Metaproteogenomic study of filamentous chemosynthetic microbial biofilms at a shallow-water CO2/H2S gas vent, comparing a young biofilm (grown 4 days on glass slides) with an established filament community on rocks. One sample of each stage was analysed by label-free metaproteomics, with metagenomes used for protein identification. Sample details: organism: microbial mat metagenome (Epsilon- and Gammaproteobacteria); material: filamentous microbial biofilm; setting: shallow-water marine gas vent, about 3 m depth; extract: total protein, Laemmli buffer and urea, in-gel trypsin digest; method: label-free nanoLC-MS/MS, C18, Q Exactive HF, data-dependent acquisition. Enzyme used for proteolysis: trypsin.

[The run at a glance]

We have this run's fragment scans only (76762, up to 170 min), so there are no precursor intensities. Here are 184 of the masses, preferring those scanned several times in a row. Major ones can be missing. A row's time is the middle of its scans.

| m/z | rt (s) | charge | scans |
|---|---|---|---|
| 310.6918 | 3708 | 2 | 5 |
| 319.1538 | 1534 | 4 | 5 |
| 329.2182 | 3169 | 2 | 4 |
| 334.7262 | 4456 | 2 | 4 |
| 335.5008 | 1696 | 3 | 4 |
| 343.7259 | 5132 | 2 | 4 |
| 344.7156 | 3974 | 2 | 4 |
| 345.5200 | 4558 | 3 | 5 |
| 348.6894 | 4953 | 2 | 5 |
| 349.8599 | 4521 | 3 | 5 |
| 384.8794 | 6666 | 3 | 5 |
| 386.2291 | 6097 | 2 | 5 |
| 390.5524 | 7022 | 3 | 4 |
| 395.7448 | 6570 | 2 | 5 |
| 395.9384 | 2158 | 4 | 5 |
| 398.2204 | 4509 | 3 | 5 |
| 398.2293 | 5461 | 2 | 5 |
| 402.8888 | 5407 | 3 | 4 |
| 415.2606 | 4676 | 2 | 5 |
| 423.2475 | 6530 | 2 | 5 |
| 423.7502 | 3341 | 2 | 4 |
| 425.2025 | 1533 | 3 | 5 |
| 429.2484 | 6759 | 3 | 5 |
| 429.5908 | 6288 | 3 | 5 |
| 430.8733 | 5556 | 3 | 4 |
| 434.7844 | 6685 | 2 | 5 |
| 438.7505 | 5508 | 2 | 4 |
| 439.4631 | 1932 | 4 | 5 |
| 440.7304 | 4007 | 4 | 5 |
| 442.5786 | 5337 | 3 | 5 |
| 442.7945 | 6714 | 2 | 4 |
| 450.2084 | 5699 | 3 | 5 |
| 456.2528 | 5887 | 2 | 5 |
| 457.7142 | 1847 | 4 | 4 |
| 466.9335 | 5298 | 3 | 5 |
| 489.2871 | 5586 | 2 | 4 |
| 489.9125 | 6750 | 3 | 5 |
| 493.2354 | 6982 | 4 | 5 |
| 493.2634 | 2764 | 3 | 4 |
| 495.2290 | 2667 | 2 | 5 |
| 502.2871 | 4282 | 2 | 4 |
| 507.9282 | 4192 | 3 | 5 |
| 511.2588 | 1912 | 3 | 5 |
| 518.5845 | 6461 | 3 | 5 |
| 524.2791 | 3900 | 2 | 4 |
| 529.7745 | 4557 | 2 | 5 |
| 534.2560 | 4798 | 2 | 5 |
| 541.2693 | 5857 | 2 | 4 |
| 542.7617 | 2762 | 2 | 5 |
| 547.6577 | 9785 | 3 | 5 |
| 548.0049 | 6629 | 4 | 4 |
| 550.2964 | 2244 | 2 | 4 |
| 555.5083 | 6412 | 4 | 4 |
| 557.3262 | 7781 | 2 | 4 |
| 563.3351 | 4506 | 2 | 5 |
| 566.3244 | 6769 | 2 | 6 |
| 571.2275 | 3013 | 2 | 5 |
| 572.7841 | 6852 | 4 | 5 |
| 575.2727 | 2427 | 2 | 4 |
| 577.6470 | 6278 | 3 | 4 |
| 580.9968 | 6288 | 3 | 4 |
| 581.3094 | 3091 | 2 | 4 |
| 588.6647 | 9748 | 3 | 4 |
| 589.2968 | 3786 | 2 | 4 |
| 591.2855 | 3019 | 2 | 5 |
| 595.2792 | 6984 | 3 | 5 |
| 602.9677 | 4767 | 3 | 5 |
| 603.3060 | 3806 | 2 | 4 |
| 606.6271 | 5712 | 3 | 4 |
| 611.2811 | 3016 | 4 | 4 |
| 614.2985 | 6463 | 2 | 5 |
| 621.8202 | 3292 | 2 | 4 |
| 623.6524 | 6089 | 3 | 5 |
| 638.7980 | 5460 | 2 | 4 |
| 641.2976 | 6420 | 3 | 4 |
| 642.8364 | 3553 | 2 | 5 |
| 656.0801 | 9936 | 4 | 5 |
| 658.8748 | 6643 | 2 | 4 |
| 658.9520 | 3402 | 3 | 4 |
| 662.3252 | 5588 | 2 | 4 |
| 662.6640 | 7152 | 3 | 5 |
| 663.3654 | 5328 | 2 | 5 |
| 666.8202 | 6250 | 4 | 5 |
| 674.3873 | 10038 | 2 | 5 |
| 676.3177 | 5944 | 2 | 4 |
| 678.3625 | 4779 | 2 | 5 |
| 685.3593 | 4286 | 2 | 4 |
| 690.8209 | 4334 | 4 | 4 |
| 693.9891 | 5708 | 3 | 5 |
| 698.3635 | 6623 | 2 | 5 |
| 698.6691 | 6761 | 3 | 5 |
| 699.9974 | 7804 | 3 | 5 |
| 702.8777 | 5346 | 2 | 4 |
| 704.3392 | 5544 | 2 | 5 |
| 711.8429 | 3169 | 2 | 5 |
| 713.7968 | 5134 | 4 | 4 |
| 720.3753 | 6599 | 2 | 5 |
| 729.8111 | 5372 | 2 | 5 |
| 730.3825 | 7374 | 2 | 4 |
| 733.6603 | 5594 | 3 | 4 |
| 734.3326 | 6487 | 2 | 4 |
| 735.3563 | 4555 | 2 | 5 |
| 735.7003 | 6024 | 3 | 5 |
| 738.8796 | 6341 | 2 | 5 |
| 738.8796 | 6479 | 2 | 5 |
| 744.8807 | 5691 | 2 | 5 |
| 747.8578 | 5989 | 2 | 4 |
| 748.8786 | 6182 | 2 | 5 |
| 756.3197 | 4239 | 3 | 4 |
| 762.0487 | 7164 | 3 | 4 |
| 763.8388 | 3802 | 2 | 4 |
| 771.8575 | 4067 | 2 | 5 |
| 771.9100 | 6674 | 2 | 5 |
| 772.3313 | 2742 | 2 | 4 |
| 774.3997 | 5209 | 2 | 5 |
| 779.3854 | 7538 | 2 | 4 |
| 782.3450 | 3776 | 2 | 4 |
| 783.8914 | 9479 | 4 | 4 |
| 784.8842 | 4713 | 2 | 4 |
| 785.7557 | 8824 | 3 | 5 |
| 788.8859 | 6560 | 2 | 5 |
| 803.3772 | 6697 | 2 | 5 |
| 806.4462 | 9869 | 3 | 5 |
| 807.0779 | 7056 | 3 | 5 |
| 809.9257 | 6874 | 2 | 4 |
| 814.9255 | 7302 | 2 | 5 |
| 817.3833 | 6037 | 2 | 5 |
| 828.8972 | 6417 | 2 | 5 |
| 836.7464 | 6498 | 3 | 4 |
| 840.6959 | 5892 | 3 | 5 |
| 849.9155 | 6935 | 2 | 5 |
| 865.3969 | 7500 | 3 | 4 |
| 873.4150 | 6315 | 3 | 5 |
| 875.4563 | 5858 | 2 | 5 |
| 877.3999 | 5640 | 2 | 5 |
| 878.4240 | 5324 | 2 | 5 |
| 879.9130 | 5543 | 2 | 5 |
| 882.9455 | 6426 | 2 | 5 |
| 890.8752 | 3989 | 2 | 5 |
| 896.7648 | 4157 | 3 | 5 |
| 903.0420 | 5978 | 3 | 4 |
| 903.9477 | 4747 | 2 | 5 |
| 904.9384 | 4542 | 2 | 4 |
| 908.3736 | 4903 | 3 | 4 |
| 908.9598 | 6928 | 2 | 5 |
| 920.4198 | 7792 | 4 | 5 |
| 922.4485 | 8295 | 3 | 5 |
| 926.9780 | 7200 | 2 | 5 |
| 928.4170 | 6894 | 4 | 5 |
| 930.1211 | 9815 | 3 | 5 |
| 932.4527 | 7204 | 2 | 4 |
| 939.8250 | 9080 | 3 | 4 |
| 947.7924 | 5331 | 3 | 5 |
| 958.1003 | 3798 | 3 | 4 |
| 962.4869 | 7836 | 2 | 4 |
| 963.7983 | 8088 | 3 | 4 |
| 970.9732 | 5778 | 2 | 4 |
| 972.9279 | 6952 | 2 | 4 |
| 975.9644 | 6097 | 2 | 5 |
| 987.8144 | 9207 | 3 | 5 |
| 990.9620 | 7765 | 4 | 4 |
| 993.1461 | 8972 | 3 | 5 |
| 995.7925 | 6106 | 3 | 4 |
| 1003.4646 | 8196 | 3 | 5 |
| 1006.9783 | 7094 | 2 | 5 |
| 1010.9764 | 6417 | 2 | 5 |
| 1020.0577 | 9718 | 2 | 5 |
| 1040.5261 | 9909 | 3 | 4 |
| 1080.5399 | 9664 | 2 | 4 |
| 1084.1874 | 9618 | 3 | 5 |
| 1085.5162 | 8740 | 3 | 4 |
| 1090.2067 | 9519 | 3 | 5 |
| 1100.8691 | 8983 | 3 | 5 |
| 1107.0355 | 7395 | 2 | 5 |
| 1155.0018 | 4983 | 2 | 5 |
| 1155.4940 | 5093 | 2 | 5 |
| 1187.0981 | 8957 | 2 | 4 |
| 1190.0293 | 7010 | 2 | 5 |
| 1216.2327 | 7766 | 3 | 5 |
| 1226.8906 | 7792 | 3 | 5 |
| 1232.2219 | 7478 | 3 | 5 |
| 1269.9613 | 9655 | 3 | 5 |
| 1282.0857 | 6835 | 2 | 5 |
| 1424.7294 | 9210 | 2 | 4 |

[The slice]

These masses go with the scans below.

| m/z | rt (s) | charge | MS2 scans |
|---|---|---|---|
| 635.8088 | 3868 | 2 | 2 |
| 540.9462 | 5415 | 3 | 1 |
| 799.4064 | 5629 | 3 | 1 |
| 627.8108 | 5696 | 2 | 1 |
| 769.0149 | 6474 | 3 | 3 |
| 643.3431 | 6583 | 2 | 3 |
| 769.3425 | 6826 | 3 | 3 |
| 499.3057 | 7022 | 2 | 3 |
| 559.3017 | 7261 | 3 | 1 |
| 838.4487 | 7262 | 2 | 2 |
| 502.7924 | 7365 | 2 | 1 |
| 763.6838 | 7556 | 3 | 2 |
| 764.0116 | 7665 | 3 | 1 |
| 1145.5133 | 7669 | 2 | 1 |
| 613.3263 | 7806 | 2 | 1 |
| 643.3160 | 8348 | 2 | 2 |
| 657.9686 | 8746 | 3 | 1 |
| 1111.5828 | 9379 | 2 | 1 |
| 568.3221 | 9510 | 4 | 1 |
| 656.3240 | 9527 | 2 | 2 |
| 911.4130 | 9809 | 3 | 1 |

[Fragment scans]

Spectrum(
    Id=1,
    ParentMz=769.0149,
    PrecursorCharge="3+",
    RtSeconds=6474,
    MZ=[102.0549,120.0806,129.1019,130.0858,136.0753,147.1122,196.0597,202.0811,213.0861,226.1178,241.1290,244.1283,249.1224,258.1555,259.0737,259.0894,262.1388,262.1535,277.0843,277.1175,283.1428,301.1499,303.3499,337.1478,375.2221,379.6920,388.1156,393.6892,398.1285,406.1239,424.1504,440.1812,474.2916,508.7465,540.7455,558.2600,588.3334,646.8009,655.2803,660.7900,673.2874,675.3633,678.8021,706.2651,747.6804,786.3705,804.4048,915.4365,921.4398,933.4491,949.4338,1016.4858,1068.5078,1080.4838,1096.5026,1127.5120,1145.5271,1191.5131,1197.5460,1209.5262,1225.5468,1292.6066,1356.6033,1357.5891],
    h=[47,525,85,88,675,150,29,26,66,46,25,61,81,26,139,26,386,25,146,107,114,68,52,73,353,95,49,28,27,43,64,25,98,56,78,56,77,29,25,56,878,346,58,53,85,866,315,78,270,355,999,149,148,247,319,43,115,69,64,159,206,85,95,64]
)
Likeliest peptide: TREGNDLYFEM[+15.9949]EESNVLDK 0.99
Explained peaks: 147.1122 y1; 262.1388 y2; 375.2221 y3; 474.2916 y4; 588.3334 y5; 675.3633 y6; 804.4048 y7; 933.4491 y8; 1080.4838 y9; 540.7455 y9^2+; 1209.5262 y10; 1356.6033 y11; 678.8021 y11^2+; 258.1555 b2; 558.2600 b5; 673.2874 b6; 337.1478 b6^2+; 786.3705 b7; 393.6892 b7^2+; 949.4338 b8; 1096.5026 b9; 1225.5468 b10; 129.1019 y1-H2O; 130.0858 y1-NH3; 244.1283 y2-H2O; 915.4365 y8-H2O; 1016.4858 y9-CH4SO; 508.7465 y9-CH4SO^2+; 1145.5271 y10-CH4SO; 1191.5131 y10-H2O; 646.8009 y11-CH4SO^2+; 241.1290 b2-NH3; 655.2803 b6-H2O; 921.4398 a8; 1068.5078 a9; 1197.5460 a10; 747.6804 precursor-CH4SO^3+; 202.0811 int(SN); 249.1224 int(FE-CO); 259.0737 int(EM[+15.9949]-H2O); 259.0894 int(EE); 277.0843 int(EM[+15.9949]); 277.1175 int(FE); 301.1499 int(SNV); 388.1156 int(EM[+15.9949]E-H2O); 406.1239 int(EM[+15.9949]E); 424.1504 int(FEM[+15.9949]); 440.1812 int(YFE); 102.0549 immonium E; 120.0806 immonium F; 136.0753 immonium Y

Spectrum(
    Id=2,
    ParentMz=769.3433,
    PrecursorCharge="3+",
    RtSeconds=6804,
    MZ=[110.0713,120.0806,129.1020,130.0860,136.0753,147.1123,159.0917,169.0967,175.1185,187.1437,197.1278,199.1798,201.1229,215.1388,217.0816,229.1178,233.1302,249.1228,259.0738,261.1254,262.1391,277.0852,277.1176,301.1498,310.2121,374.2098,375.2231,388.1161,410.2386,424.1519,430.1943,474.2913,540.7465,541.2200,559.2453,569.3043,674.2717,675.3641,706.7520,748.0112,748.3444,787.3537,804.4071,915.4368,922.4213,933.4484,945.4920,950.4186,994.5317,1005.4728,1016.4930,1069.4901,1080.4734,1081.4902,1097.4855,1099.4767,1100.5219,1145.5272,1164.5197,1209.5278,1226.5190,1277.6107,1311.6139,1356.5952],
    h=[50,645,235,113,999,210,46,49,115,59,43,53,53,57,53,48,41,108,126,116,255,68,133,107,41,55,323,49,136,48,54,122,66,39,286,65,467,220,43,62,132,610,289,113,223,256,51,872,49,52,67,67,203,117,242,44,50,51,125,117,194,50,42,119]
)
Compared with scan 1, the neutral mass is about 0.99 Da heavier. The peaks in common include scan 1's y3, y4, y6, y7, y8, y9^2+, y10 and y11. Shifted by that mass: scan 1's b5 to 559.2453, b6 to 674.2717, b7 to 787.3537, b8 to 950.4186, b9 to 1097.4855.
Likeliest peptide: TREGN[+0.9840]DLYFEM[+15.9949]EESNVLDK 0.95
Explained peaks: 147.1123 y1; 262.1391 y2; 375.2231 y3; 474.2913 y4; 675.3641 y6; 804.4071 y7; 933.4484 y8; 540.7465 y9^2+; 1209.5278 y10; 1356.5952 y11; 559.2453 b5; 674.2717 b6; 787.3537 b7; 950.4186 b8; 1097.4855 b9; 1226.5190 b10; 129.1020 y1-H2O; 130.0860 y1-NH3; 915.4368 y8-H2O; 1016.4930 y9-CH4SO; 1145.5272 y10-CH4SO; 922.4213 a8; 1069.4901 a9; 748.0112 precursor-CH4SO^3+; 201.1229 int(DL-CO); 217.0816 int(ES); 229.1178 int(DL); 249.1228 int(FE-CO); 259.0738 int(EM[+15.9949]-H2O); 277.0852 int(EM[+15.9949]); 277.1176 int(FE); 301.1498 int(SNV); 424.1519 int(FEM[+15.9949]); 430.1943 int(ESNV); 120.0806 immonium F; 136.0753 immonium Y; 748.3444 precursor-CH4SO^3+ iso1

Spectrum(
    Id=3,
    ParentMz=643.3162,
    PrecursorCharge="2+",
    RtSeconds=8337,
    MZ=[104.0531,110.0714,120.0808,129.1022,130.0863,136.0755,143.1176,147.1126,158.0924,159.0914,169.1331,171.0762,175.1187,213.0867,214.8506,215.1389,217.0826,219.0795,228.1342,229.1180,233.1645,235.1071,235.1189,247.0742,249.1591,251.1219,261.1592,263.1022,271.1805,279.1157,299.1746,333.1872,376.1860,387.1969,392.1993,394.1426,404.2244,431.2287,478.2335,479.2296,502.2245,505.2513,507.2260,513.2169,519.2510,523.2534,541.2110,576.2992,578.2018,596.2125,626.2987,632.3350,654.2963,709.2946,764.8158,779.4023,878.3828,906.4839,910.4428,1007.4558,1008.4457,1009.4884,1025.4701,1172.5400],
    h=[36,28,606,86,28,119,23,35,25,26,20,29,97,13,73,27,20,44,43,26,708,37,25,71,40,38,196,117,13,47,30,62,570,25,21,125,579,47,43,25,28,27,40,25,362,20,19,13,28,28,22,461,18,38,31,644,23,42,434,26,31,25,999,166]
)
Likeliest peptide: LFDMFIDAGTR 0.99
Explained peaks: 175.1187 y1; 333.1872 y3; 404.2244 y4; 519.2510 y5; 632.3350 y6; 779.4023 y7; 910.4428 y8; 1025.4701 y9; 1172.5400 y10; 261.1592 b2; 376.1860 b3; 507.2260 b4; 654.2963 b5; 158.0924 y1-NH3; 387.1969 y4-NH3; 502.2245 y5-NH3; 251.1219 y5-H2O^2+; 1007.4558 y9-H2O; 1008.4457 y9-NH3; 233.1645 a2; 479.2296 a4; 626.2987 a5; 219.0795 int(DM-CO); 229.1180 int(ID); 235.1071 int(FD-CO); 247.0742 int(DM); 263.1022 int(FD); 279.1157 int(MF); 392.1993 int(MFI); 394.1426 int(FDM); 541.2110 int(FDMF); 104.0531 immonium M; 120.0808 immonium F

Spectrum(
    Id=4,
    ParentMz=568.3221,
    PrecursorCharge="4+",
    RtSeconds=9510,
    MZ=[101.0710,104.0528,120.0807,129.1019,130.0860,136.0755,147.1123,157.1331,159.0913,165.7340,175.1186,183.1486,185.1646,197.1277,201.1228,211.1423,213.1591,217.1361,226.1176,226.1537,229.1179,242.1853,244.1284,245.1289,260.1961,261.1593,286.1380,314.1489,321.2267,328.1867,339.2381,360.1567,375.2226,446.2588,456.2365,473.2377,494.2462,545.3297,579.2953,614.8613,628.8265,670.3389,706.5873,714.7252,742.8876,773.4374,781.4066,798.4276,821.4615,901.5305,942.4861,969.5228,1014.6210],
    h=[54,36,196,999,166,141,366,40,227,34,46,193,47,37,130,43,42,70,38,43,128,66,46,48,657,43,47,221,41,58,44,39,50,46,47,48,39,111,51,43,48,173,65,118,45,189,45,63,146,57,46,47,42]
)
Likeliest peptide: KPIDTDKMIDVLKDIVADIK 0.99
Explained peaks: 147.1123 y1; 260.1961 y2; 375.2226 y3; 446.2588 y4; 545.3297 y5; 773.4374 y7; 901.5305 y8; 1014.6210 y9; 614.8613 y11^2+; 714.7252 y19^3+; 226.1537 b2; 339.2381 b3; 670.3389 b6; 798.4276 b7; 579.2953 b10^2+; 628.8265 b11^2+; 129.1019 y1-H2O; 130.0860 y1-NH3; 242.1853 y2-H2O; 321.2267 b3-H2O; 781.4066 b7-NH3; 456.2365 b8-H2O^2+; 183.1486 int(PI-CO); 185.1646 int(VL-CO); 201.1228 int(ID-CO); 211.1423 int(PI); 213.1591 int(VL); 217.1361 int(MI-CO); 229.1179 int(ID); 244.1284 int(DK); 245.1289 int(MI); 286.1380 int(VAD); 328.1867 int(IDV); 360.1567 int(MID); 104.0528 immonium M

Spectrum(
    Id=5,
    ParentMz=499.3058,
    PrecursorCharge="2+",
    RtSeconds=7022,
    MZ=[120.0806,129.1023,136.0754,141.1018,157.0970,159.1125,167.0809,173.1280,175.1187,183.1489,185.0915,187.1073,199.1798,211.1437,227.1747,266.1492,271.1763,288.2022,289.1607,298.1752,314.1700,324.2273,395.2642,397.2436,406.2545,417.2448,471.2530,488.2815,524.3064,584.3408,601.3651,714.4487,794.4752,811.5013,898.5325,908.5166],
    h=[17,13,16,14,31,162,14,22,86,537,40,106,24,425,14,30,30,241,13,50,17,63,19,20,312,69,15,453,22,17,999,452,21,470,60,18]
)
Likeliest peptide: VSPLIAELR 0.99
Explained peaks: 175.1187 y1; 288.2022 y2; 417.2448 y3; 488.2815 y4; 601.3651 y5; 714.4487 y6; 811.5013 y7; 406.2545 y7^2+; 898.5325 y8; 187.1073 b2; 397.2436 b4; 271.1763 y2-NH3; 471.2530 y4-NH3; 584.3408 y5-NH3; 794.4752 y7-NH3; 266.1492 b3-H2O; 159.1125 a2; 157.0970 int(SP-CO); 167.0809 int(SP-H2O); 183.1489 int(PL-CO); 185.0915 int(SP); 199.1798 int(LI-CO); 211.1437 int(PL); 227.1747 int(LI); 298.1752 int(SPL); 314.1700 int(IAE); 324.2273 int(PLI); 395.2642 int(PLIA); 524.3064 int(PLIAE)

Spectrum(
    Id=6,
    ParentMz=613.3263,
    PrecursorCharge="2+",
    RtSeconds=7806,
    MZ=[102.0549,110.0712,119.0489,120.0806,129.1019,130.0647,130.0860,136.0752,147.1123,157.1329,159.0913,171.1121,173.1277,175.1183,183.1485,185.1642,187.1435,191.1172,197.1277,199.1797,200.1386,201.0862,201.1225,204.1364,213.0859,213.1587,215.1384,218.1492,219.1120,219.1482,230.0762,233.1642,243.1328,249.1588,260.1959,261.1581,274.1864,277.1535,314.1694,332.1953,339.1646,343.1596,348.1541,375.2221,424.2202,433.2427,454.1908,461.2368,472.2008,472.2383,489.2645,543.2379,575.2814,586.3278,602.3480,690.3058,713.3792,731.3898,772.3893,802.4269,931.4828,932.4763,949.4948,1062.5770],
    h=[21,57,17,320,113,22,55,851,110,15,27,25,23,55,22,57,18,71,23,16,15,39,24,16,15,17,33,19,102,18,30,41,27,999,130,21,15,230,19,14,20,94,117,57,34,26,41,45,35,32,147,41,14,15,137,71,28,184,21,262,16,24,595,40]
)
Likeliest peptide: YIFAEINDLK 0.55 or YLFAEINDLK 0.45
The I/L forms fit the peaks equally well.
Explained peaks for the first candidate: 147.1123 y1; 260.1959 y2; 375.2221 y3; 489.2645 y4; 602.3480 y5; 731.3898 y6; 802.4269 y7; 949.4948 y8; 1062.5770 y9; 277.1535 b2; 424.2202 b3; 129.1019 y1-H2O; 130.0860 y1-NH3; 472.2383 y4-NH3; 713.3792 y6-H2O; 931.4828 y8-H2O; 932.4763 y8-NH3; 249.1588 a2; 191.1172 int(FA-CO); 201.0862 int(AE); 215.1384 int(EI-CO); 219.1120 int(FA); 230.0762 int(ND); 233.1642 int(IF-CO); 243.1328 int(EI); 261.1581 int(IF); 314.1694 int(AEI); 332.1953 int(IFA); 343.1596 int(IND); 348.1541 int(FAE); 461.2368 int(IFAE); 472.2008 int(EIND); 102.0549 immonium E; 120.0806 immonium F; 136.0752 immonium Y

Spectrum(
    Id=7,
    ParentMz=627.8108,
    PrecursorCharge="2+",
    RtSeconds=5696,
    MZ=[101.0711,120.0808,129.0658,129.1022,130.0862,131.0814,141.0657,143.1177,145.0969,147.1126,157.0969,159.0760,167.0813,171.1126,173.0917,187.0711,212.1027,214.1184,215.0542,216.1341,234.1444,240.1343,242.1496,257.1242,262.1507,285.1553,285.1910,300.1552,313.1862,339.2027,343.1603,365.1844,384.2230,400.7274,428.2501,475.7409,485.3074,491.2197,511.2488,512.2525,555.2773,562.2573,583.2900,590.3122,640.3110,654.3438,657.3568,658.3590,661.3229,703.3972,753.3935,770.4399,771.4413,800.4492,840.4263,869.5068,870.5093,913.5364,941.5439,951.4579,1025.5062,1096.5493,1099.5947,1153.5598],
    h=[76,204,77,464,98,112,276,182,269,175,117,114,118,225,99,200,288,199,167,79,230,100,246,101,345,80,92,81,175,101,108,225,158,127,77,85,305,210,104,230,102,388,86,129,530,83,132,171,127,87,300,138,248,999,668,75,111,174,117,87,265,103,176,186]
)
Likeliest peptide: GTAGQSLGAFMSK 0.99
Explained peaks: 147.1126 y1; 234.1444 y2; 365.1844 y3; 512.2525 y4; 583.2900 y5; 640.3110 y6; 753.3935 y7; 840.4263 y8; 1025.5062 y10; 1096.5493 y11; 159.0760 b2; 129.1022 y1-H2O; 130.0862 y1-NH3; 216.1341 y2-H2O; 951.4579 y9-NH3; 475.7409 y9-H2O^2+; 141.0657 b2-H2O; 212.1027 b3-H2O; 131.0814 a2; 242.1496 int(LGA); 257.1242 int(AGQ); 101.0711 immonium Q; 120.0808 immonium F

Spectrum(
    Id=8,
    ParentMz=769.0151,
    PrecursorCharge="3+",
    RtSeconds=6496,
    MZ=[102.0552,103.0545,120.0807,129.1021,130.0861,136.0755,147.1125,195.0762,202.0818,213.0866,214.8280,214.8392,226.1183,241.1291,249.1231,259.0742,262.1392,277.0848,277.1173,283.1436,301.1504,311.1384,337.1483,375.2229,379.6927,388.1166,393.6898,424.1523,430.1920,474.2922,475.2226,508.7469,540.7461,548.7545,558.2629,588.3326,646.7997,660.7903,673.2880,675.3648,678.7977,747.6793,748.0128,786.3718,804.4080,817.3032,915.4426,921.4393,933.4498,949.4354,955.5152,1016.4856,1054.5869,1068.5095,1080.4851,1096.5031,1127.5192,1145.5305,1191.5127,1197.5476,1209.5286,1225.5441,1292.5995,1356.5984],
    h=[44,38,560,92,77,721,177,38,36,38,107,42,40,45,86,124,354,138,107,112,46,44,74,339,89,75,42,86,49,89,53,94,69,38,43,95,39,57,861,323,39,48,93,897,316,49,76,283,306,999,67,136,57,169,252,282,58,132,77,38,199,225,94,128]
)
Same precursor as scan 1 and at about the same time. The peaks in common include scan 1's y6, y7, y8, y9, y9^2+, y10, y11 and y11^2+.
Likeliest peptide: TREGNDLYFEM[+15.9949]EESNVLDK 0.99
Explained peaks: 147.1125 y1; 262.1392 y2; 375.2229 y3; 474.2922 y4; 588.3326 y5; 675.3648 y6; 804.4080 y7; 933.4498 y8; 1080.4851 y9; 540.7461 y9^2+; 1209.5286 y10; 1356.5984 y11; 678.7977 y11^2+; 558.2629 b5; 673.2880 b6; 337.1483 b6^2+; 786.3718 b7; 393.6898 b7^2+; 949.4354 b8; 475.2226 b8^2+; 1096.5031 b9; 548.7545 b9^2+; 1225.5441 b10; 129.1021 y1-H2O; 130.0861 y1-NH3; 915.4426 y8-H2O; 1016.4856 y9-CH4SO; 508.7469 y9-CH4SO^2+; 1145.5305 y10-CH4SO; 1191.5127 y10-H2O; 1292.5995 y11-CH4SO; 646.7997 y11-CH4SO^2+; 241.1291 b2-NH3; 921.4393 a8; 1068.5095 a9; 1197.5476 a10; 747.6793 precursor-CH4SO^3+; 202.0818 int(SN); 249.1231 int(FE-CO); 259.0742 int(EM[+15.9949]-H2O); 277.0848 int(EM[+15.9949]); 277.1173 int(FE); 283.1436 int(YF-CO); 301.1504 int(SNV); 311.1384 int(YF); 424.1523 int(FEM[+15.9949]); 430.1920 int(ESNV); 102.0552 immonium E; 120.0807 immonium F; 136.0755 immonium Y; 748.0128 precursor-CH4SO^3+ iso1

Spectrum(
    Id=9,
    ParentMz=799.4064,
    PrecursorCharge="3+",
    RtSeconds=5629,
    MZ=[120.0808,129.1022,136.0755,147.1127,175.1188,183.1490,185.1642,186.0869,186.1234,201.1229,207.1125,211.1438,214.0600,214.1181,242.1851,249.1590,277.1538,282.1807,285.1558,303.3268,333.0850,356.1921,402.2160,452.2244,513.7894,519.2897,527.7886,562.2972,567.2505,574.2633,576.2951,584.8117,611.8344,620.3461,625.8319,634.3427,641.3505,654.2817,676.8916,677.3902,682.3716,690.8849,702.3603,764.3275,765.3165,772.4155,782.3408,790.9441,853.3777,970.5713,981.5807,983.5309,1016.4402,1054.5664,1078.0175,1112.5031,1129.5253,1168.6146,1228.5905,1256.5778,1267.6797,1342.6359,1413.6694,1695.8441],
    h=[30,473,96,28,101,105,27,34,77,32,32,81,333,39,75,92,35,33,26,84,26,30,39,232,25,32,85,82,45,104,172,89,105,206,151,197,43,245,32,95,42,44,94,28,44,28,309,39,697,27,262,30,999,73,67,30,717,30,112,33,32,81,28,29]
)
Likeliest peptide: KIC[+57.0215]GDKPLAANVLYAQSDYNR 0.99
Explained peaks: 175.1188 y1; 452.2244 y3; 567.2505 y4; 654.2817 y5; 782.3408 y6; 853.3777 y7; 1016.4402 y8; 1129.5253 y9; 1228.5905 y10; 1342.6359 y11; 1413.6694 y12; 1078.0175 y19^2+; 242.1851 b2; 402.2160 b3; 574.2633 b5; 702.3603 b6; 983.5309 b9; 1054.5664 b10; 527.7886 b10^2+; 1168.6146 b11; 584.8117 b11^2+; 1267.6797 b12; 634.3427 b12^2+; 690.8849 b13^2+; 772.4155 b14^2+; 764.3275 y6-H2O; 765.3165 y6-NH3; 1112.5031 y9-NH3; 576.2951 b11-NH3^2+; 625.8319 b12-NH3^2+; 682.3716 b13-NH3^2+; 183.1490 int(PL-CO); 186.0869 int(AN); 186.1234 int(NV-CO); 211.1438 int(PL); 214.1181 int(NV); 249.1590 int(LY-CO); 277.1538 int(LY); 282.1807 int(PLA); 285.1558 int(ANV); 333.0850 int(C[+57.0215]GD); 356.1921 int(AANV); 136.0755 immonium Y

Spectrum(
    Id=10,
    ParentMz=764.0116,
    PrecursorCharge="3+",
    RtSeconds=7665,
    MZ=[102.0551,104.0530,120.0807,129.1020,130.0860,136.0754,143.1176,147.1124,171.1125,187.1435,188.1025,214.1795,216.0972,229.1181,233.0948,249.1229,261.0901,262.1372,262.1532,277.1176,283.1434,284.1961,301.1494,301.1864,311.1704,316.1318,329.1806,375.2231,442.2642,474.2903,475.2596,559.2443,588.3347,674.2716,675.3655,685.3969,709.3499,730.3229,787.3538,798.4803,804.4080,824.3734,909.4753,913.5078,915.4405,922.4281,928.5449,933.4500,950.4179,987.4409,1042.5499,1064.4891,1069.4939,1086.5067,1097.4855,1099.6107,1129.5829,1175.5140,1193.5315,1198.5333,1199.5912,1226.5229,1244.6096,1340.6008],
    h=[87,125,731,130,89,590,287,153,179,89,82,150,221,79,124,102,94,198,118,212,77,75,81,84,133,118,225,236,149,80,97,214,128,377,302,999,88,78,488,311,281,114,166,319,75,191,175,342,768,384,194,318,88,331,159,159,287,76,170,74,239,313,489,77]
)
Relative to scan 2, the neutral mass is about 16.00 Da lighter. Recurring here: scan 2's b10, y1, y2, y3, y4, y6, y7 and y8. Shifted by that mass: scan 2's y10 to 1193.5315, y11 to 1340.6008.
Likeliest peptide: TREGN[+0.9840]DLYFEMEESNVLDK 0.95
Explained peaks: 147.1124 y1; 262.1372 y2; 375.2231 y3; 474.2903 y4; 588.3347 y5; 675.3655 y6; 804.4080 y7; 933.4500 y8; 1064.4891 y9; 1193.5315 y10; 1340.6008 y11; 730.3229 y18^3+; 559.2443 b5; 674.2716 b6; 787.3538 b7; 950.4179 b8; 1097.4855 b9; 1226.5229 b10; 129.1020 y1-H2O; 130.0860 y1-NH3; 329.1806 y6-H2O^2+; 915.4405 y8-H2O; 1175.5140 y10-H2O; 922.4281 a8; 1069.4939 a9; 1198.5333 a10; 229.1181 int(DL); 233.0948 int(EM-CO); 249.1229 int(FE-CO); 261.0901 int(EM); 277.1176 int(FE); 301.1494 int(SNV); 102.0551 immonium E; 104.0530 immonium M; 120.0807 immonium F; 136.0754 immonium Y

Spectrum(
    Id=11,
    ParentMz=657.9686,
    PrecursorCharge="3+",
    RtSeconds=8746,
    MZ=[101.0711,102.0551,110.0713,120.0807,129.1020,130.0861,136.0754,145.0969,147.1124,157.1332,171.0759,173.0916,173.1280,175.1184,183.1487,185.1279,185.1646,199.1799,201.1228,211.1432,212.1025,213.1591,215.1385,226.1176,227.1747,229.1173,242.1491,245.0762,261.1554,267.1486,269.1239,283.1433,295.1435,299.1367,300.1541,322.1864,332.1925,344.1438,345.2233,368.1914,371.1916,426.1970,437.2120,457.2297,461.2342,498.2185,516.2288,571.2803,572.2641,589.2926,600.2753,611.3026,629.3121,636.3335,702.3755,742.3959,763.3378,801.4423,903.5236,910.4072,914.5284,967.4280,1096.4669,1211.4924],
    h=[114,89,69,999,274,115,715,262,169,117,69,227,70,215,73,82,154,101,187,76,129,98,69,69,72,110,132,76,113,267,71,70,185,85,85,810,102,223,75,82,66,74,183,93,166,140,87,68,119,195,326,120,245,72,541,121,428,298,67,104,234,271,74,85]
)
Likeliest peptide: FFVGPNVDEGFYYDFR 0.99
Explained peaks: 175.1184 y1; 322.1864 y2; 437.2120 y3; 600.2753 y4; 763.3378 y5; 910.4072 y6; 967.4280 y7; 1096.4669 y8; 1211.4924 y9; 295.1435 b2; 267.1486 a2; 212.1025 int(PN); 245.0762 int(DE); 269.1239 int(GPN); 344.1438 int(VDE); 368.1914 int(VGPN); 426.1970 int(PNVD); 102.0551 immonium E; 120.0807 immonium F; 136.0754 immonium Y

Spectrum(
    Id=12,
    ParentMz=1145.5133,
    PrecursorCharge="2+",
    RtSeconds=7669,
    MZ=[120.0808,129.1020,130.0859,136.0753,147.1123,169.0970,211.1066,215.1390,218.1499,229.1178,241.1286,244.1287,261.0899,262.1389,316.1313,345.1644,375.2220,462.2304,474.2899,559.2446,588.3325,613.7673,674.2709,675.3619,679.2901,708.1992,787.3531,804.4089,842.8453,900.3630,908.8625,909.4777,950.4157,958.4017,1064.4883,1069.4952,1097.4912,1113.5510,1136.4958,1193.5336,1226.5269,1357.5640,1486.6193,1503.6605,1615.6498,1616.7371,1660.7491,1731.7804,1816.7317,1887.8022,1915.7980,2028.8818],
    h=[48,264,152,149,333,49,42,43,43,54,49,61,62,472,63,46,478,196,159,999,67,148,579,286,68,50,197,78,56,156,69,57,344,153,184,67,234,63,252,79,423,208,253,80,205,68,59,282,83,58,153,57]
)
The same neutral mass as scan 10, in a different charge state and at about the same time. The peaks in common include scan 10's y2, y3, y4, y5, y6, y7, y9 and y10.
Likeliest peptide: TREGN[+0.9840]DLYFEMEESNVLDK 0.98
Explained peaks: 147.1123 y1; 262.1389 y2; 375.2220 y3; 474.2899 y4; 588.3325 y5; 675.3619 y6; 804.4089 y7; 1064.4883 y9; 1193.5336 y10; 1503.6605 y12; 1616.7371 y13; 1731.7804 y14; 559.2446 b5; 674.2709 b6; 787.3531 b7; 950.4157 b8; 1097.4912 b9; 1226.5269 b10; 613.7673 b10^2+; 1357.5640 b11; 679.2901 b11^2+; 1486.6193 b12; 1615.6498 b13; 1816.7317 b15; 908.8625 b15^2+; 1915.7980 b16; 958.4017 b16^2+; 2028.8818 b17; 129.1020 y1-H2O; 130.0859 y1-NH3; 244.1287 y2-H2O; 241.1286 b2-NH3; 842.8453 b14-H2O^2+; 900.3630 b15-NH3^2+; 1069.4952 a9; 1887.8022 a16; 1136.4958 precursor-H2O^2+; 229.1178 int(DL); 261.0899 int(EM); 120.0808 immonium F; 136.0753 immonium Y

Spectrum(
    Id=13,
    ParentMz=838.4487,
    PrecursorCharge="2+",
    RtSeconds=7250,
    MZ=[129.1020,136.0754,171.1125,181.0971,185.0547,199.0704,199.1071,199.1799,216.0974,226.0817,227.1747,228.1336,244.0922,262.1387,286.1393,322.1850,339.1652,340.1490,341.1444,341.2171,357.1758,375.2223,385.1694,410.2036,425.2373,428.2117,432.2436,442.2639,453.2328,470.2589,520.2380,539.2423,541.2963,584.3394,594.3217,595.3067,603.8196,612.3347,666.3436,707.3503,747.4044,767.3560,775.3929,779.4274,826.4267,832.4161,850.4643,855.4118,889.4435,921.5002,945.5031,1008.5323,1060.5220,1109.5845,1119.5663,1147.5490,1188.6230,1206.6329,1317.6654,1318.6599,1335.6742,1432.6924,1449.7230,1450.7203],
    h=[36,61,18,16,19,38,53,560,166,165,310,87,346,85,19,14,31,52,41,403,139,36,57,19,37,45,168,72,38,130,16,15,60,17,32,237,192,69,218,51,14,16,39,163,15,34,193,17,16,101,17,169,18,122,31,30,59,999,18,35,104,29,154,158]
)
Likeliest peptide: IINEPTSAALAYGLDK 0.99
Explained peaks: 262.1387 y2; 375.2223 y3; 432.2436 y4; 595.3067 y5; 666.3436 y6; 779.4274 y7; 850.4643 y8; 921.5002 y9; 1008.5323 y10; 1109.5845 y11; 1206.6329 y12; 603.8196 y12^2+; 1335.6742 y13; 1449.7230 y14; 227.1747 b2; 341.2171 b3; 470.2589 b4; 826.4267 b8; 129.1020 y1-H2O; 1188.6230 y12-H2O; 1317.6654 y13-H2O; 1432.6924 y14-NH3; 453.2328 b4-NH3; 199.1799 a2; 442.2639 a4; 171.1125 int(GL); 181.0971 int(PT-H2O); 199.1071 int(PT); 216.0974 int(NE-CO); 226.0817 int(NE-H2O); 228.1336 int(IN); 244.0922 int(NE); 286.1393 int(PTS); 339.1652 int(INE-H2O); 341.1444 int(NEP); 357.1758 int(INE); 428.2117 int(PTSAA); 541.2963 int(PTSAAL); 136.0754 immonium Y; 1450.7203 y14 iso1

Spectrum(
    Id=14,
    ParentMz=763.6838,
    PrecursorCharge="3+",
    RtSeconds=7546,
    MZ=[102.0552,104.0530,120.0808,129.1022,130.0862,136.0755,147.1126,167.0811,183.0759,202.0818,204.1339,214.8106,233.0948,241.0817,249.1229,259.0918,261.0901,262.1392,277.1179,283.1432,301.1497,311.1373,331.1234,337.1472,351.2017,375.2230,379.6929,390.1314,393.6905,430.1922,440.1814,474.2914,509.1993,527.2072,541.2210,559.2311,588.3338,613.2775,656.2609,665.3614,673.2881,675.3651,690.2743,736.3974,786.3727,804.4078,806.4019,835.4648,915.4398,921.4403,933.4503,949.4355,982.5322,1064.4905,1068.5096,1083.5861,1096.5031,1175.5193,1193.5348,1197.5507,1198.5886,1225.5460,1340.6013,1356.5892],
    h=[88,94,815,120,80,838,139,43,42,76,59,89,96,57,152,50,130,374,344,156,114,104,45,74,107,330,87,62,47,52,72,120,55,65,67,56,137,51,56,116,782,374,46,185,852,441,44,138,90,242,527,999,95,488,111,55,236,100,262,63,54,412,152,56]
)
Relative to scan 12, the neutral mass is about 0.98 Da lighter. Shared peaks include that scan's y2, y3, y4, y5, y6, y7, y9 and y10. Moved by the same mass: scan 12's b6 to 673.2881, b7 to 786.3727, b8 to 949.4355, b9 to 1096.5031, b10 to 1225.5460.
Likeliest peptide: TREGNDLYFEMEESNVLDK 0.99
Explained peaks: 147.1126 y1; 262.1392 y2; 375.2230 y3; 474.2914 y4; 588.3338 y5; 675.3651 y6; 804.4078 y7; 933.4503 y8; 1064.4905 y9; 1193.5348 y10; 1340.6013 y11; 673.2881 b6; 337.1472 b6^2+; 786.3727 b7; 393.6905 b7^2+; 949.4355 b8; 1096.5031 b9; 1225.5460 b10; 613.2775 b10^2+; 1356.5892 b11; 129.1022 y1-H2O; 130.0862 y1-NH3; 915.4398 y8-H2O; 1175.5193 y10-H2O; 656.2609 b6-NH3; 921.4403 a8; 1068.5096 a9; 1197.5507 a10; 202.0818 int(SN); 233.0948 int(EM-CO); 241.0817 int(EE-H2O); 249.1229 int(FE-CO); 259.0918 int(EE); 261.0901 int(EM); 277.1179 int(FE); 283.1432 int(YF-CO); 301.1497 int(SNV); 311.1373 int(YF); 331.1234 int(ESN); 390.1314 int(EME); 430.1922 int(ESNV); 440.1814 int(YFE); 102.0552 immonium E; 104.0530 immonium M; 120.0808 immonium F; 136.0755 immonium Y

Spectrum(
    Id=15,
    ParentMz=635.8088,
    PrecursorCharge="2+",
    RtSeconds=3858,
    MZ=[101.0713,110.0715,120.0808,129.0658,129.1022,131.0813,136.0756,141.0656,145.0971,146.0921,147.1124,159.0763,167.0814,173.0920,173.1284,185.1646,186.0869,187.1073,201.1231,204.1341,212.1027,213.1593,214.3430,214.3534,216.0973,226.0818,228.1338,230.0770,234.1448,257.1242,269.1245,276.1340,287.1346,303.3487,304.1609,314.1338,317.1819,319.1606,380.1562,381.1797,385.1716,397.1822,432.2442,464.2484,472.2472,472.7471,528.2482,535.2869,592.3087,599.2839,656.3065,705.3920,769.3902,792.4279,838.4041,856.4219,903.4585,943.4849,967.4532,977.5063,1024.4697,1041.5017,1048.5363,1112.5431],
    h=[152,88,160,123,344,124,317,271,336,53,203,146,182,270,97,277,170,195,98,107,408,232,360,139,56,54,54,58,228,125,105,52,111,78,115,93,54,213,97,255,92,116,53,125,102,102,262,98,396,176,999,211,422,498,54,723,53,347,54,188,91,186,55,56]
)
Relative to scan 7, this peptide measures about 16.00 Da heavier. The peaks in common include scan 7's b2, y1 and y2. Moved by the same mass: that scan's y3 to 381.1797, y4 to 528.2482, y5 to 599.2839, y6 to 656.3065, y7 to 769.3902.
Likeliest peptide: GTAGQSLGAFM[+15.9949]SK 0.99
Explained peaks: 147.1124 y1; 234.1448 y2; 381.1797 y3; 528.2482 y4; 599.2839 y5; 656.3065 y6; 769.3902 y7; 856.4219 y8; 1041.5017 y10; 1112.5431 y11; 159.0763 b2; 287.1346 b4; 129.1022 y1-H2O; 317.1819 y3-CH4SO; 464.2484 y4-CH4SO; 535.2869 y5-CH4SO; 592.3087 y6-CH4SO; 705.3920 y7-CH4SO; 792.4279 y8-CH4SO; 838.4041 y8-H2O; 967.4532 y9-NH3; 977.5063 y10-CH4SO; 1024.4697 y10-NH3; 1048.5363 y11-CH4SO; 141.0656 b2-H2O; 212.1027 b3-H2O; 269.1245 b4-H2O; 397.1822 b5-H2O; 131.0813 a2; 129.0658 int(AG); 145.0971 int(TA-CO); 173.0920 int(TA); 173.1284 int(SL-CO); 186.0869 int(GQ); 201.1231 int(SL); 216.0973 int(QS); 257.1242 int(AGQ); 276.1340 int(GAF); 101.0713 immonium Q; 120.0808 immonium F

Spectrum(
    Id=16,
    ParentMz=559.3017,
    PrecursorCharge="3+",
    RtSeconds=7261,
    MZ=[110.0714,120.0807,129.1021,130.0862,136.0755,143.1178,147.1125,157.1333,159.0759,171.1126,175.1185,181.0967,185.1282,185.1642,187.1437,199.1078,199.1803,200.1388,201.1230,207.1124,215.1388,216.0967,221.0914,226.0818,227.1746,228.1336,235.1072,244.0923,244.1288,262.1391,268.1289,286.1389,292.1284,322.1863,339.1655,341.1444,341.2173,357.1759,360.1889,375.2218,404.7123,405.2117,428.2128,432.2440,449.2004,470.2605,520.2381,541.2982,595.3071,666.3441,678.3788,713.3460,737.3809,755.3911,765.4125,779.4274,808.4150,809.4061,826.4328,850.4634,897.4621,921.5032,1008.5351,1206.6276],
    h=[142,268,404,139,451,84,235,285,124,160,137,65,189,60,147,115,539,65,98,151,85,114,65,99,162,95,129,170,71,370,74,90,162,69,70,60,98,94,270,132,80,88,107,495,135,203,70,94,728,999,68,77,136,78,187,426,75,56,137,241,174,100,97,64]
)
The same neutral mass as scan 13, at another charge and at about the same time. The peaks in common include that scan's y4, y5, y6, y7, y8, y9, y10 and y12.
Likeliest peptide: IINEPTSAALAYGLDK 0.99
Explained peaks: 147.1125 y1; 262.1391 y2; 375.2218 y3; 432.2440 y4; 595.3071 y5; 666.3441 y6; 779.4274 y7; 850.4634 y8; 921.5032 y9; 1008.5351 y10; 1206.6276 y12; 227.1746 b2; 341.2173 b3; 470.2605 b4; 755.3911 b7; 826.4328 b8; 897.4621 b9; 129.1021 y1-H2O; 130.0862 y1-NH3; 244.1288 y2-H2O; 737.3809 b7-H2O; 808.4150 b8-H2O; 809.4061 b8-NH3; 199.1803 a2; 143.1178 int(GL-CO); 157.1333 int(AL-CO); 159.0759 int(SA); 171.1126 int(GL); 181.0967 int(PT-H2O); 185.1282 int(AL); 199.1078 int(PT); 200.1388 int(IN-CO); 207.1124 int(AY-CO); 216.0967 int(NE-CO); 221.0914 int(YG); 226.0818 int(NE-H2O); 228.1336 int(IN); 235.1072 int(AY); 244.0923 int(NE); 268.1289 int(PTS-H2O); 286.1389 int(PTS); 292.1284 int(AYG); 339.1655 int(INE-H2O); 341.1444 int(NEP); 357.1759 int(INE); 405.2117 int(LAYG); 428.2128 int(PTSAA); 449.2004 int(YGLD); 541.2982 int(PTSAAL); 136.0755 immonium Y

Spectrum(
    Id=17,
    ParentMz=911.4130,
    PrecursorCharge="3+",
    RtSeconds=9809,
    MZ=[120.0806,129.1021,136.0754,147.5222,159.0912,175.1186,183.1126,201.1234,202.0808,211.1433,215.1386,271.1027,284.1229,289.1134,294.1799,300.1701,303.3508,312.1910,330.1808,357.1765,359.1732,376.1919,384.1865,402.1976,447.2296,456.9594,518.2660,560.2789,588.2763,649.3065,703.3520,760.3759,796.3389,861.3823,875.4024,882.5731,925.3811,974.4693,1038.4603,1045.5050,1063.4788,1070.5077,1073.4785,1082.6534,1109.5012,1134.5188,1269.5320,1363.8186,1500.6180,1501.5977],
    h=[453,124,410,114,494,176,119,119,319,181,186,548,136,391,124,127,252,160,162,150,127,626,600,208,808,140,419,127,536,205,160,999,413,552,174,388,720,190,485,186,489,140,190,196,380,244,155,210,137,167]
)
Likeliest peptide: SNSLWPLTYGLAC[+57.0215]C[+57.0215]AIEM[+15.9949]MAAGGSR 0.95
Explained peaks: 175.1186 y1; 376.1919 y4; 447.2296 y5; 518.2660 y6; 649.3065 y7; 796.3389 y8; 925.3811 y9; 1038.4603 y10; 1109.5012 y11; 1269.5320 y12; 202.0808 b2; 289.1134 b3; 402.1976 b4; 588.2763 b5; 861.3823 y9-CH4SO; 974.4693 y10-CH4SO; 271.1027 b3-H2O; 384.1865 b4-H2O; 1045.5050 b9-NH3; 560.2789 a5; 183.1126 int(SL-H2O); 201.1234 int(SL); 211.1433 int(PL); 215.1386 int(LT); 294.1799 int(PLT-H2O); 300.1701 int(LW); 312.1910 int(PLT); 136.0754 immonium Y; 159.0912 immonium W

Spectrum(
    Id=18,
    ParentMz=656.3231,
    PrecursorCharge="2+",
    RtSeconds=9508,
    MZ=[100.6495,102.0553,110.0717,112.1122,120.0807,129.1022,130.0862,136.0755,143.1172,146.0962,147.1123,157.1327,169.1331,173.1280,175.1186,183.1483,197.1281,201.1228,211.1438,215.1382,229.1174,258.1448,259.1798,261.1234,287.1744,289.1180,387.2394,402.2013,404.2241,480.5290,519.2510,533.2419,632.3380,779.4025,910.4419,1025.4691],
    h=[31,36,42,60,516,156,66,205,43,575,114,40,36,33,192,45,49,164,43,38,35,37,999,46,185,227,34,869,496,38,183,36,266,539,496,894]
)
Against scan 3, this peptide measures about 26.01 Da heavier. Shared peaks include scan 3's y1, y4, y5, y6, y7, y8 and y9. Shifted by that mass: that scan's b2 to 287.1744, b3 to 402.2013, b4 to 533.2419.
Likeliest peptide: [+26.0157]-LFDMFIDAGTR 0.85
Explained peaks: 175.1186 y1; 404.2241 y4; 519.2510 y5; 632.3380 y6; 779.4025 y7; 910.4419 y8; 1025.4691 y9; 287.1744 b2; 402.2013 b3; 533.2419 b4; 112.1122 a1; 259.1798 a2; 201.1228 int(ID-CO); 229.1174 int(ID); 120.0807 immonium F

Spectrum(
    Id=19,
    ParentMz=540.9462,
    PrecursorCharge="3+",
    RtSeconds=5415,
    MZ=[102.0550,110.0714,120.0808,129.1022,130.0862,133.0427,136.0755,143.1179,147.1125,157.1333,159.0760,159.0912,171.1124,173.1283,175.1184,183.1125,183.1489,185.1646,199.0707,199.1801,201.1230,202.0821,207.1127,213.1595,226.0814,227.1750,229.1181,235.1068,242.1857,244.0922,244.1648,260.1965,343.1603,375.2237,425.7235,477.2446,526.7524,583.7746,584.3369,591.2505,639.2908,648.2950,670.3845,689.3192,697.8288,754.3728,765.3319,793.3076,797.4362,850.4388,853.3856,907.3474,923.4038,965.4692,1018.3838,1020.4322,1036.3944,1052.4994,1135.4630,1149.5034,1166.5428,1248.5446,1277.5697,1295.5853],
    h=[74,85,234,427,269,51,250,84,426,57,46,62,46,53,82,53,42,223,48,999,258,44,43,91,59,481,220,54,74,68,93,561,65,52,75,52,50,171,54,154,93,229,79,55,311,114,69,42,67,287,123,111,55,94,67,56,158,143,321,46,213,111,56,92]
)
Likeliest peptide: ILVENSDGFRDDLK 0.99
Explained peaks: 147.1125 y1; 260.1965 y2; 375.2237 y3; 850.4388 y7; 425.7235 y7^2+; 965.4692 y8; 1052.4994 y9; 526.7524 y9^2+; 1166.5428 y10; 583.7746 y10^2+; 1295.5853 y11; 648.2950 y11^2+; 697.8288 y12^2+; 754.3728 y13^2+; 227.1750 b2; 129.1022 y1-H2O; 130.0862 y1-NH3; 242.1857 y2-H2O; 1277.5697 y11-H2O; 639.2908 y11-H2O^2+; 689.3192 y12-NH3^2+; 199.1801 a2; 185.1646 int(LV-CO); 201.1230 int(VE-CO); 202.0821 int(NS); 213.1595 int(LV); 226.0814 int(EN-H2O); 229.1181 int(VE); 244.0922 int(EN); 343.1603 int(VEN); 102.0550 immonium E; 120.0808 immonium F

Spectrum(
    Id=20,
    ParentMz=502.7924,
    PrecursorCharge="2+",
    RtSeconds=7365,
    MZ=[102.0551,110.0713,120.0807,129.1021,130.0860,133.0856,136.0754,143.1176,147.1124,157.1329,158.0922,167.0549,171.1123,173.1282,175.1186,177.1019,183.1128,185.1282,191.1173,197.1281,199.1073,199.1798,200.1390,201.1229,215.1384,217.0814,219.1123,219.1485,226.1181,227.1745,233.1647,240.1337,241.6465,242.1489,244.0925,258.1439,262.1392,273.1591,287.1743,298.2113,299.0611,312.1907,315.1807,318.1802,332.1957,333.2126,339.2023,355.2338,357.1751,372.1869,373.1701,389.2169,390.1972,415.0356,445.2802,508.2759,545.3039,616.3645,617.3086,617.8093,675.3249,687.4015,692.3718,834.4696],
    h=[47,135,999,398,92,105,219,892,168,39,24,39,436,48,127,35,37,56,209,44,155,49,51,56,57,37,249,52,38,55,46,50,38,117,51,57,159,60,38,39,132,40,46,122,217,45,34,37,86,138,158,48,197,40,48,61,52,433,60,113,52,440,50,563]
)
Likeliest peptide: AVFALLQDK 0.90
Explained peaks: 147.1124 y1; 262.1392 y2; 390.1972 y3; 616.3645 y5; 687.4015 y6; 834.4696 y7; 171.1123 b2; 318.1802 b3; 389.2169 b4; 129.1021 y1-H2O; 130.0860 y1-NH3; 372.1869 y3-H2O; 373.1701 y3-NH3; 143.1176 a2; 157.1329 int(AL-CO); 185.1282 int(AL); 191.1173 int(FA-CO); 199.1798 int(LL-CO); 219.1123 int(FA); 227.1745 int(LL); 242.1489 int(LQ); 244.0925 int(QD); 298.2113 int(ALL); 332.1957 int(FAL); 355.2338 int(LLQ); 357.1751 int(LQD); 445.2802 int(FALL); 120.0807 immonium F

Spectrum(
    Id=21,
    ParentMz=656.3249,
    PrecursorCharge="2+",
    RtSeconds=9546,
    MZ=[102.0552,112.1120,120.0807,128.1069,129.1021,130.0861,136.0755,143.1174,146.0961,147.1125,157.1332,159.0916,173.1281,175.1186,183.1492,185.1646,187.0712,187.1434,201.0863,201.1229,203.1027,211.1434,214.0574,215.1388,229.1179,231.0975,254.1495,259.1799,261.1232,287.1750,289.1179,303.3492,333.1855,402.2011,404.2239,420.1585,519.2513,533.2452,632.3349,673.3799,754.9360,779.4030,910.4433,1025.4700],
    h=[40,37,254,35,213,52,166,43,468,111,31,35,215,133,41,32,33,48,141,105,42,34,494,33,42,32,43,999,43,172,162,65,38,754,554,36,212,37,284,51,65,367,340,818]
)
Same precursor as scan 18. The peaks in common include scan 18's b4, y1, y4, y5, y6, y7, y8 and y9.
Likeliest peptide: [+26.0157]-LFDMFIDAGTR 0.85
Explained peaks: 175.1186 y1; 333.1855 y3; 404.2239 y4; 519.2513 y5; 632.3349 y6; 779.4030 y7; 910.4433 y8; 1025.4700 y9; 287.1750 b2; 402.2011 b3; 533.2452 b4; 112.1120 a1; 259.1799 a2; 187.0712 int(DA); 201.1229 int(ID-CO); 229.1179 int(ID); 120.0807 immonium F

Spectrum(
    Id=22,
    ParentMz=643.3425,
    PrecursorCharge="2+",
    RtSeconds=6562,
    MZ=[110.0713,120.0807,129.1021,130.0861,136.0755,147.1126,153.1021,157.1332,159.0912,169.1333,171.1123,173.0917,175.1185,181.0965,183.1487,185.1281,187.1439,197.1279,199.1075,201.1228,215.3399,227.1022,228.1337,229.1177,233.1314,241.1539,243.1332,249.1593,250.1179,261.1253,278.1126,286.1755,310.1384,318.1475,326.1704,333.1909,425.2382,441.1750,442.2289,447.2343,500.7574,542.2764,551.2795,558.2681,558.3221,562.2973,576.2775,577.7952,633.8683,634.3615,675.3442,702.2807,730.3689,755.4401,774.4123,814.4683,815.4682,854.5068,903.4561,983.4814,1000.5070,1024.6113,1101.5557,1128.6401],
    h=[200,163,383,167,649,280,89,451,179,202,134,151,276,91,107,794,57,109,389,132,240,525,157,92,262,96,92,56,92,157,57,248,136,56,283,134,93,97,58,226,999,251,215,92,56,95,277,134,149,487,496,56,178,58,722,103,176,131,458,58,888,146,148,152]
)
Likeliest peptide: no reliable match

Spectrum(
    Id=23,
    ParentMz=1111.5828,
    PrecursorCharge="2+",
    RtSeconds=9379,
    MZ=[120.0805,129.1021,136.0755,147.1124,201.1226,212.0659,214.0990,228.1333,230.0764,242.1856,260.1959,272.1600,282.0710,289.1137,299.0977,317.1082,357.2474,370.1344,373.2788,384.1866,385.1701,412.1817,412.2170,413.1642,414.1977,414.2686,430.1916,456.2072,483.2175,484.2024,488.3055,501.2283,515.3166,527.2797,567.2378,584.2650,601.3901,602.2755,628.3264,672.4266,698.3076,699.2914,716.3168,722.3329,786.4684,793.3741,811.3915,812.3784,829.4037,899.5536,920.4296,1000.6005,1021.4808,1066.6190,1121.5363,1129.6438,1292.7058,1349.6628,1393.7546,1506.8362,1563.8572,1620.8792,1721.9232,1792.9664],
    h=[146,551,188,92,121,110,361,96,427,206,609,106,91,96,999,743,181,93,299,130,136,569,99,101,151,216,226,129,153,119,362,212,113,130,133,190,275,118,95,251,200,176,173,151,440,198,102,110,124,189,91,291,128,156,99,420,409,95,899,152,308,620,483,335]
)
Likeliest peptide: DNSLATGGITYETLKALNVEL 0.99
Explained peaks: 786.4684 y7; 899.5536 y8; 1000.6005 y9; 1129.6438 y10; 1292.7058 y11; 1393.7546 y12; 1506.8362 y13; 1563.8572 y14; 1620.8792 y15; 1721.9232 y16; 1792.9664 y17; 230.0764 b2; 317.1082 b3; 430.1916 b4; 501.2283 b5; 602.2755 b6; 716.3168 b8; 829.4037 b9; 212.0659 b2-H2O; 299.0977 b3-H2O; 412.1817 b4-H2O; 413.1642 b4-NH3; 483.2175 b5-H2O; 484.2024 b5-NH3; 584.2650 b6-H2O; 698.3076 b8-H2O; 699.2914 b8-NH3; 811.3915 b9-H2O; 812.3784 b9-NH3; 289.1137 a3; 201.1226 int(SL); 228.1333 int(LN); 242.1856 int(LK); 272.1600 int(SLA); 414.2686 int(TLKA); 136.0755 immonium Y

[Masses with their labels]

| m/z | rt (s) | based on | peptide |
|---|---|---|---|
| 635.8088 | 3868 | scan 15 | GTAGQSLGAFM[+15.9949]SK |
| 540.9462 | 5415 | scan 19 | ILVENSDGFRDDLK |
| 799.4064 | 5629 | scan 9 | KIC[+57.0215]GDKPLAANVLYAQSDYNR |
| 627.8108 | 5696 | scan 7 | GTAGQSLGAFMSK |
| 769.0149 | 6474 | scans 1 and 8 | TREGNDLYFEM[+15.9949]EESNVLDK |
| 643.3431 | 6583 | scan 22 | unassigned |
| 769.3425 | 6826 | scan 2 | TREGN[+0.9840]DLYFEM[+15.9949]EESNVLDK |
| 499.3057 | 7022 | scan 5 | VSPLIAELR |
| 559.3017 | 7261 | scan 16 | IINEPTSAALAYGLDK |
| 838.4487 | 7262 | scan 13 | IINEPTSAALAYGLDK |
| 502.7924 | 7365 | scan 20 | AVFALLQDK |
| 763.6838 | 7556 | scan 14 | TREGNDLYFEMEESNVLDK |
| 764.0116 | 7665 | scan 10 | TREGN[+0.9840]DLYFEMEESNVLDK |
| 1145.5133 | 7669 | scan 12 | TREGN[+0.9840]DLYFEMEESNVLDK |
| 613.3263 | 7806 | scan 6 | YIFAEINDLK (I or L uncertain) |
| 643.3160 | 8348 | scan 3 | LFDMFIDAGTR |
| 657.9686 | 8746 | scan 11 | FFVGPNVDEGFYYDFR |
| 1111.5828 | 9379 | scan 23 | DNSLATGGITYETLKALNVEL |
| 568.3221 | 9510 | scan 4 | KPIDTDKMIDVLKDIVADIK |
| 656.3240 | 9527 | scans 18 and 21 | [+26.0157]-LFDMFIDAGTR |
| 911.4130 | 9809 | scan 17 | SNSLWPLTYGLAC[+57.0215]C[+57.0215]AIEM[+15.9949]MAAGGSR |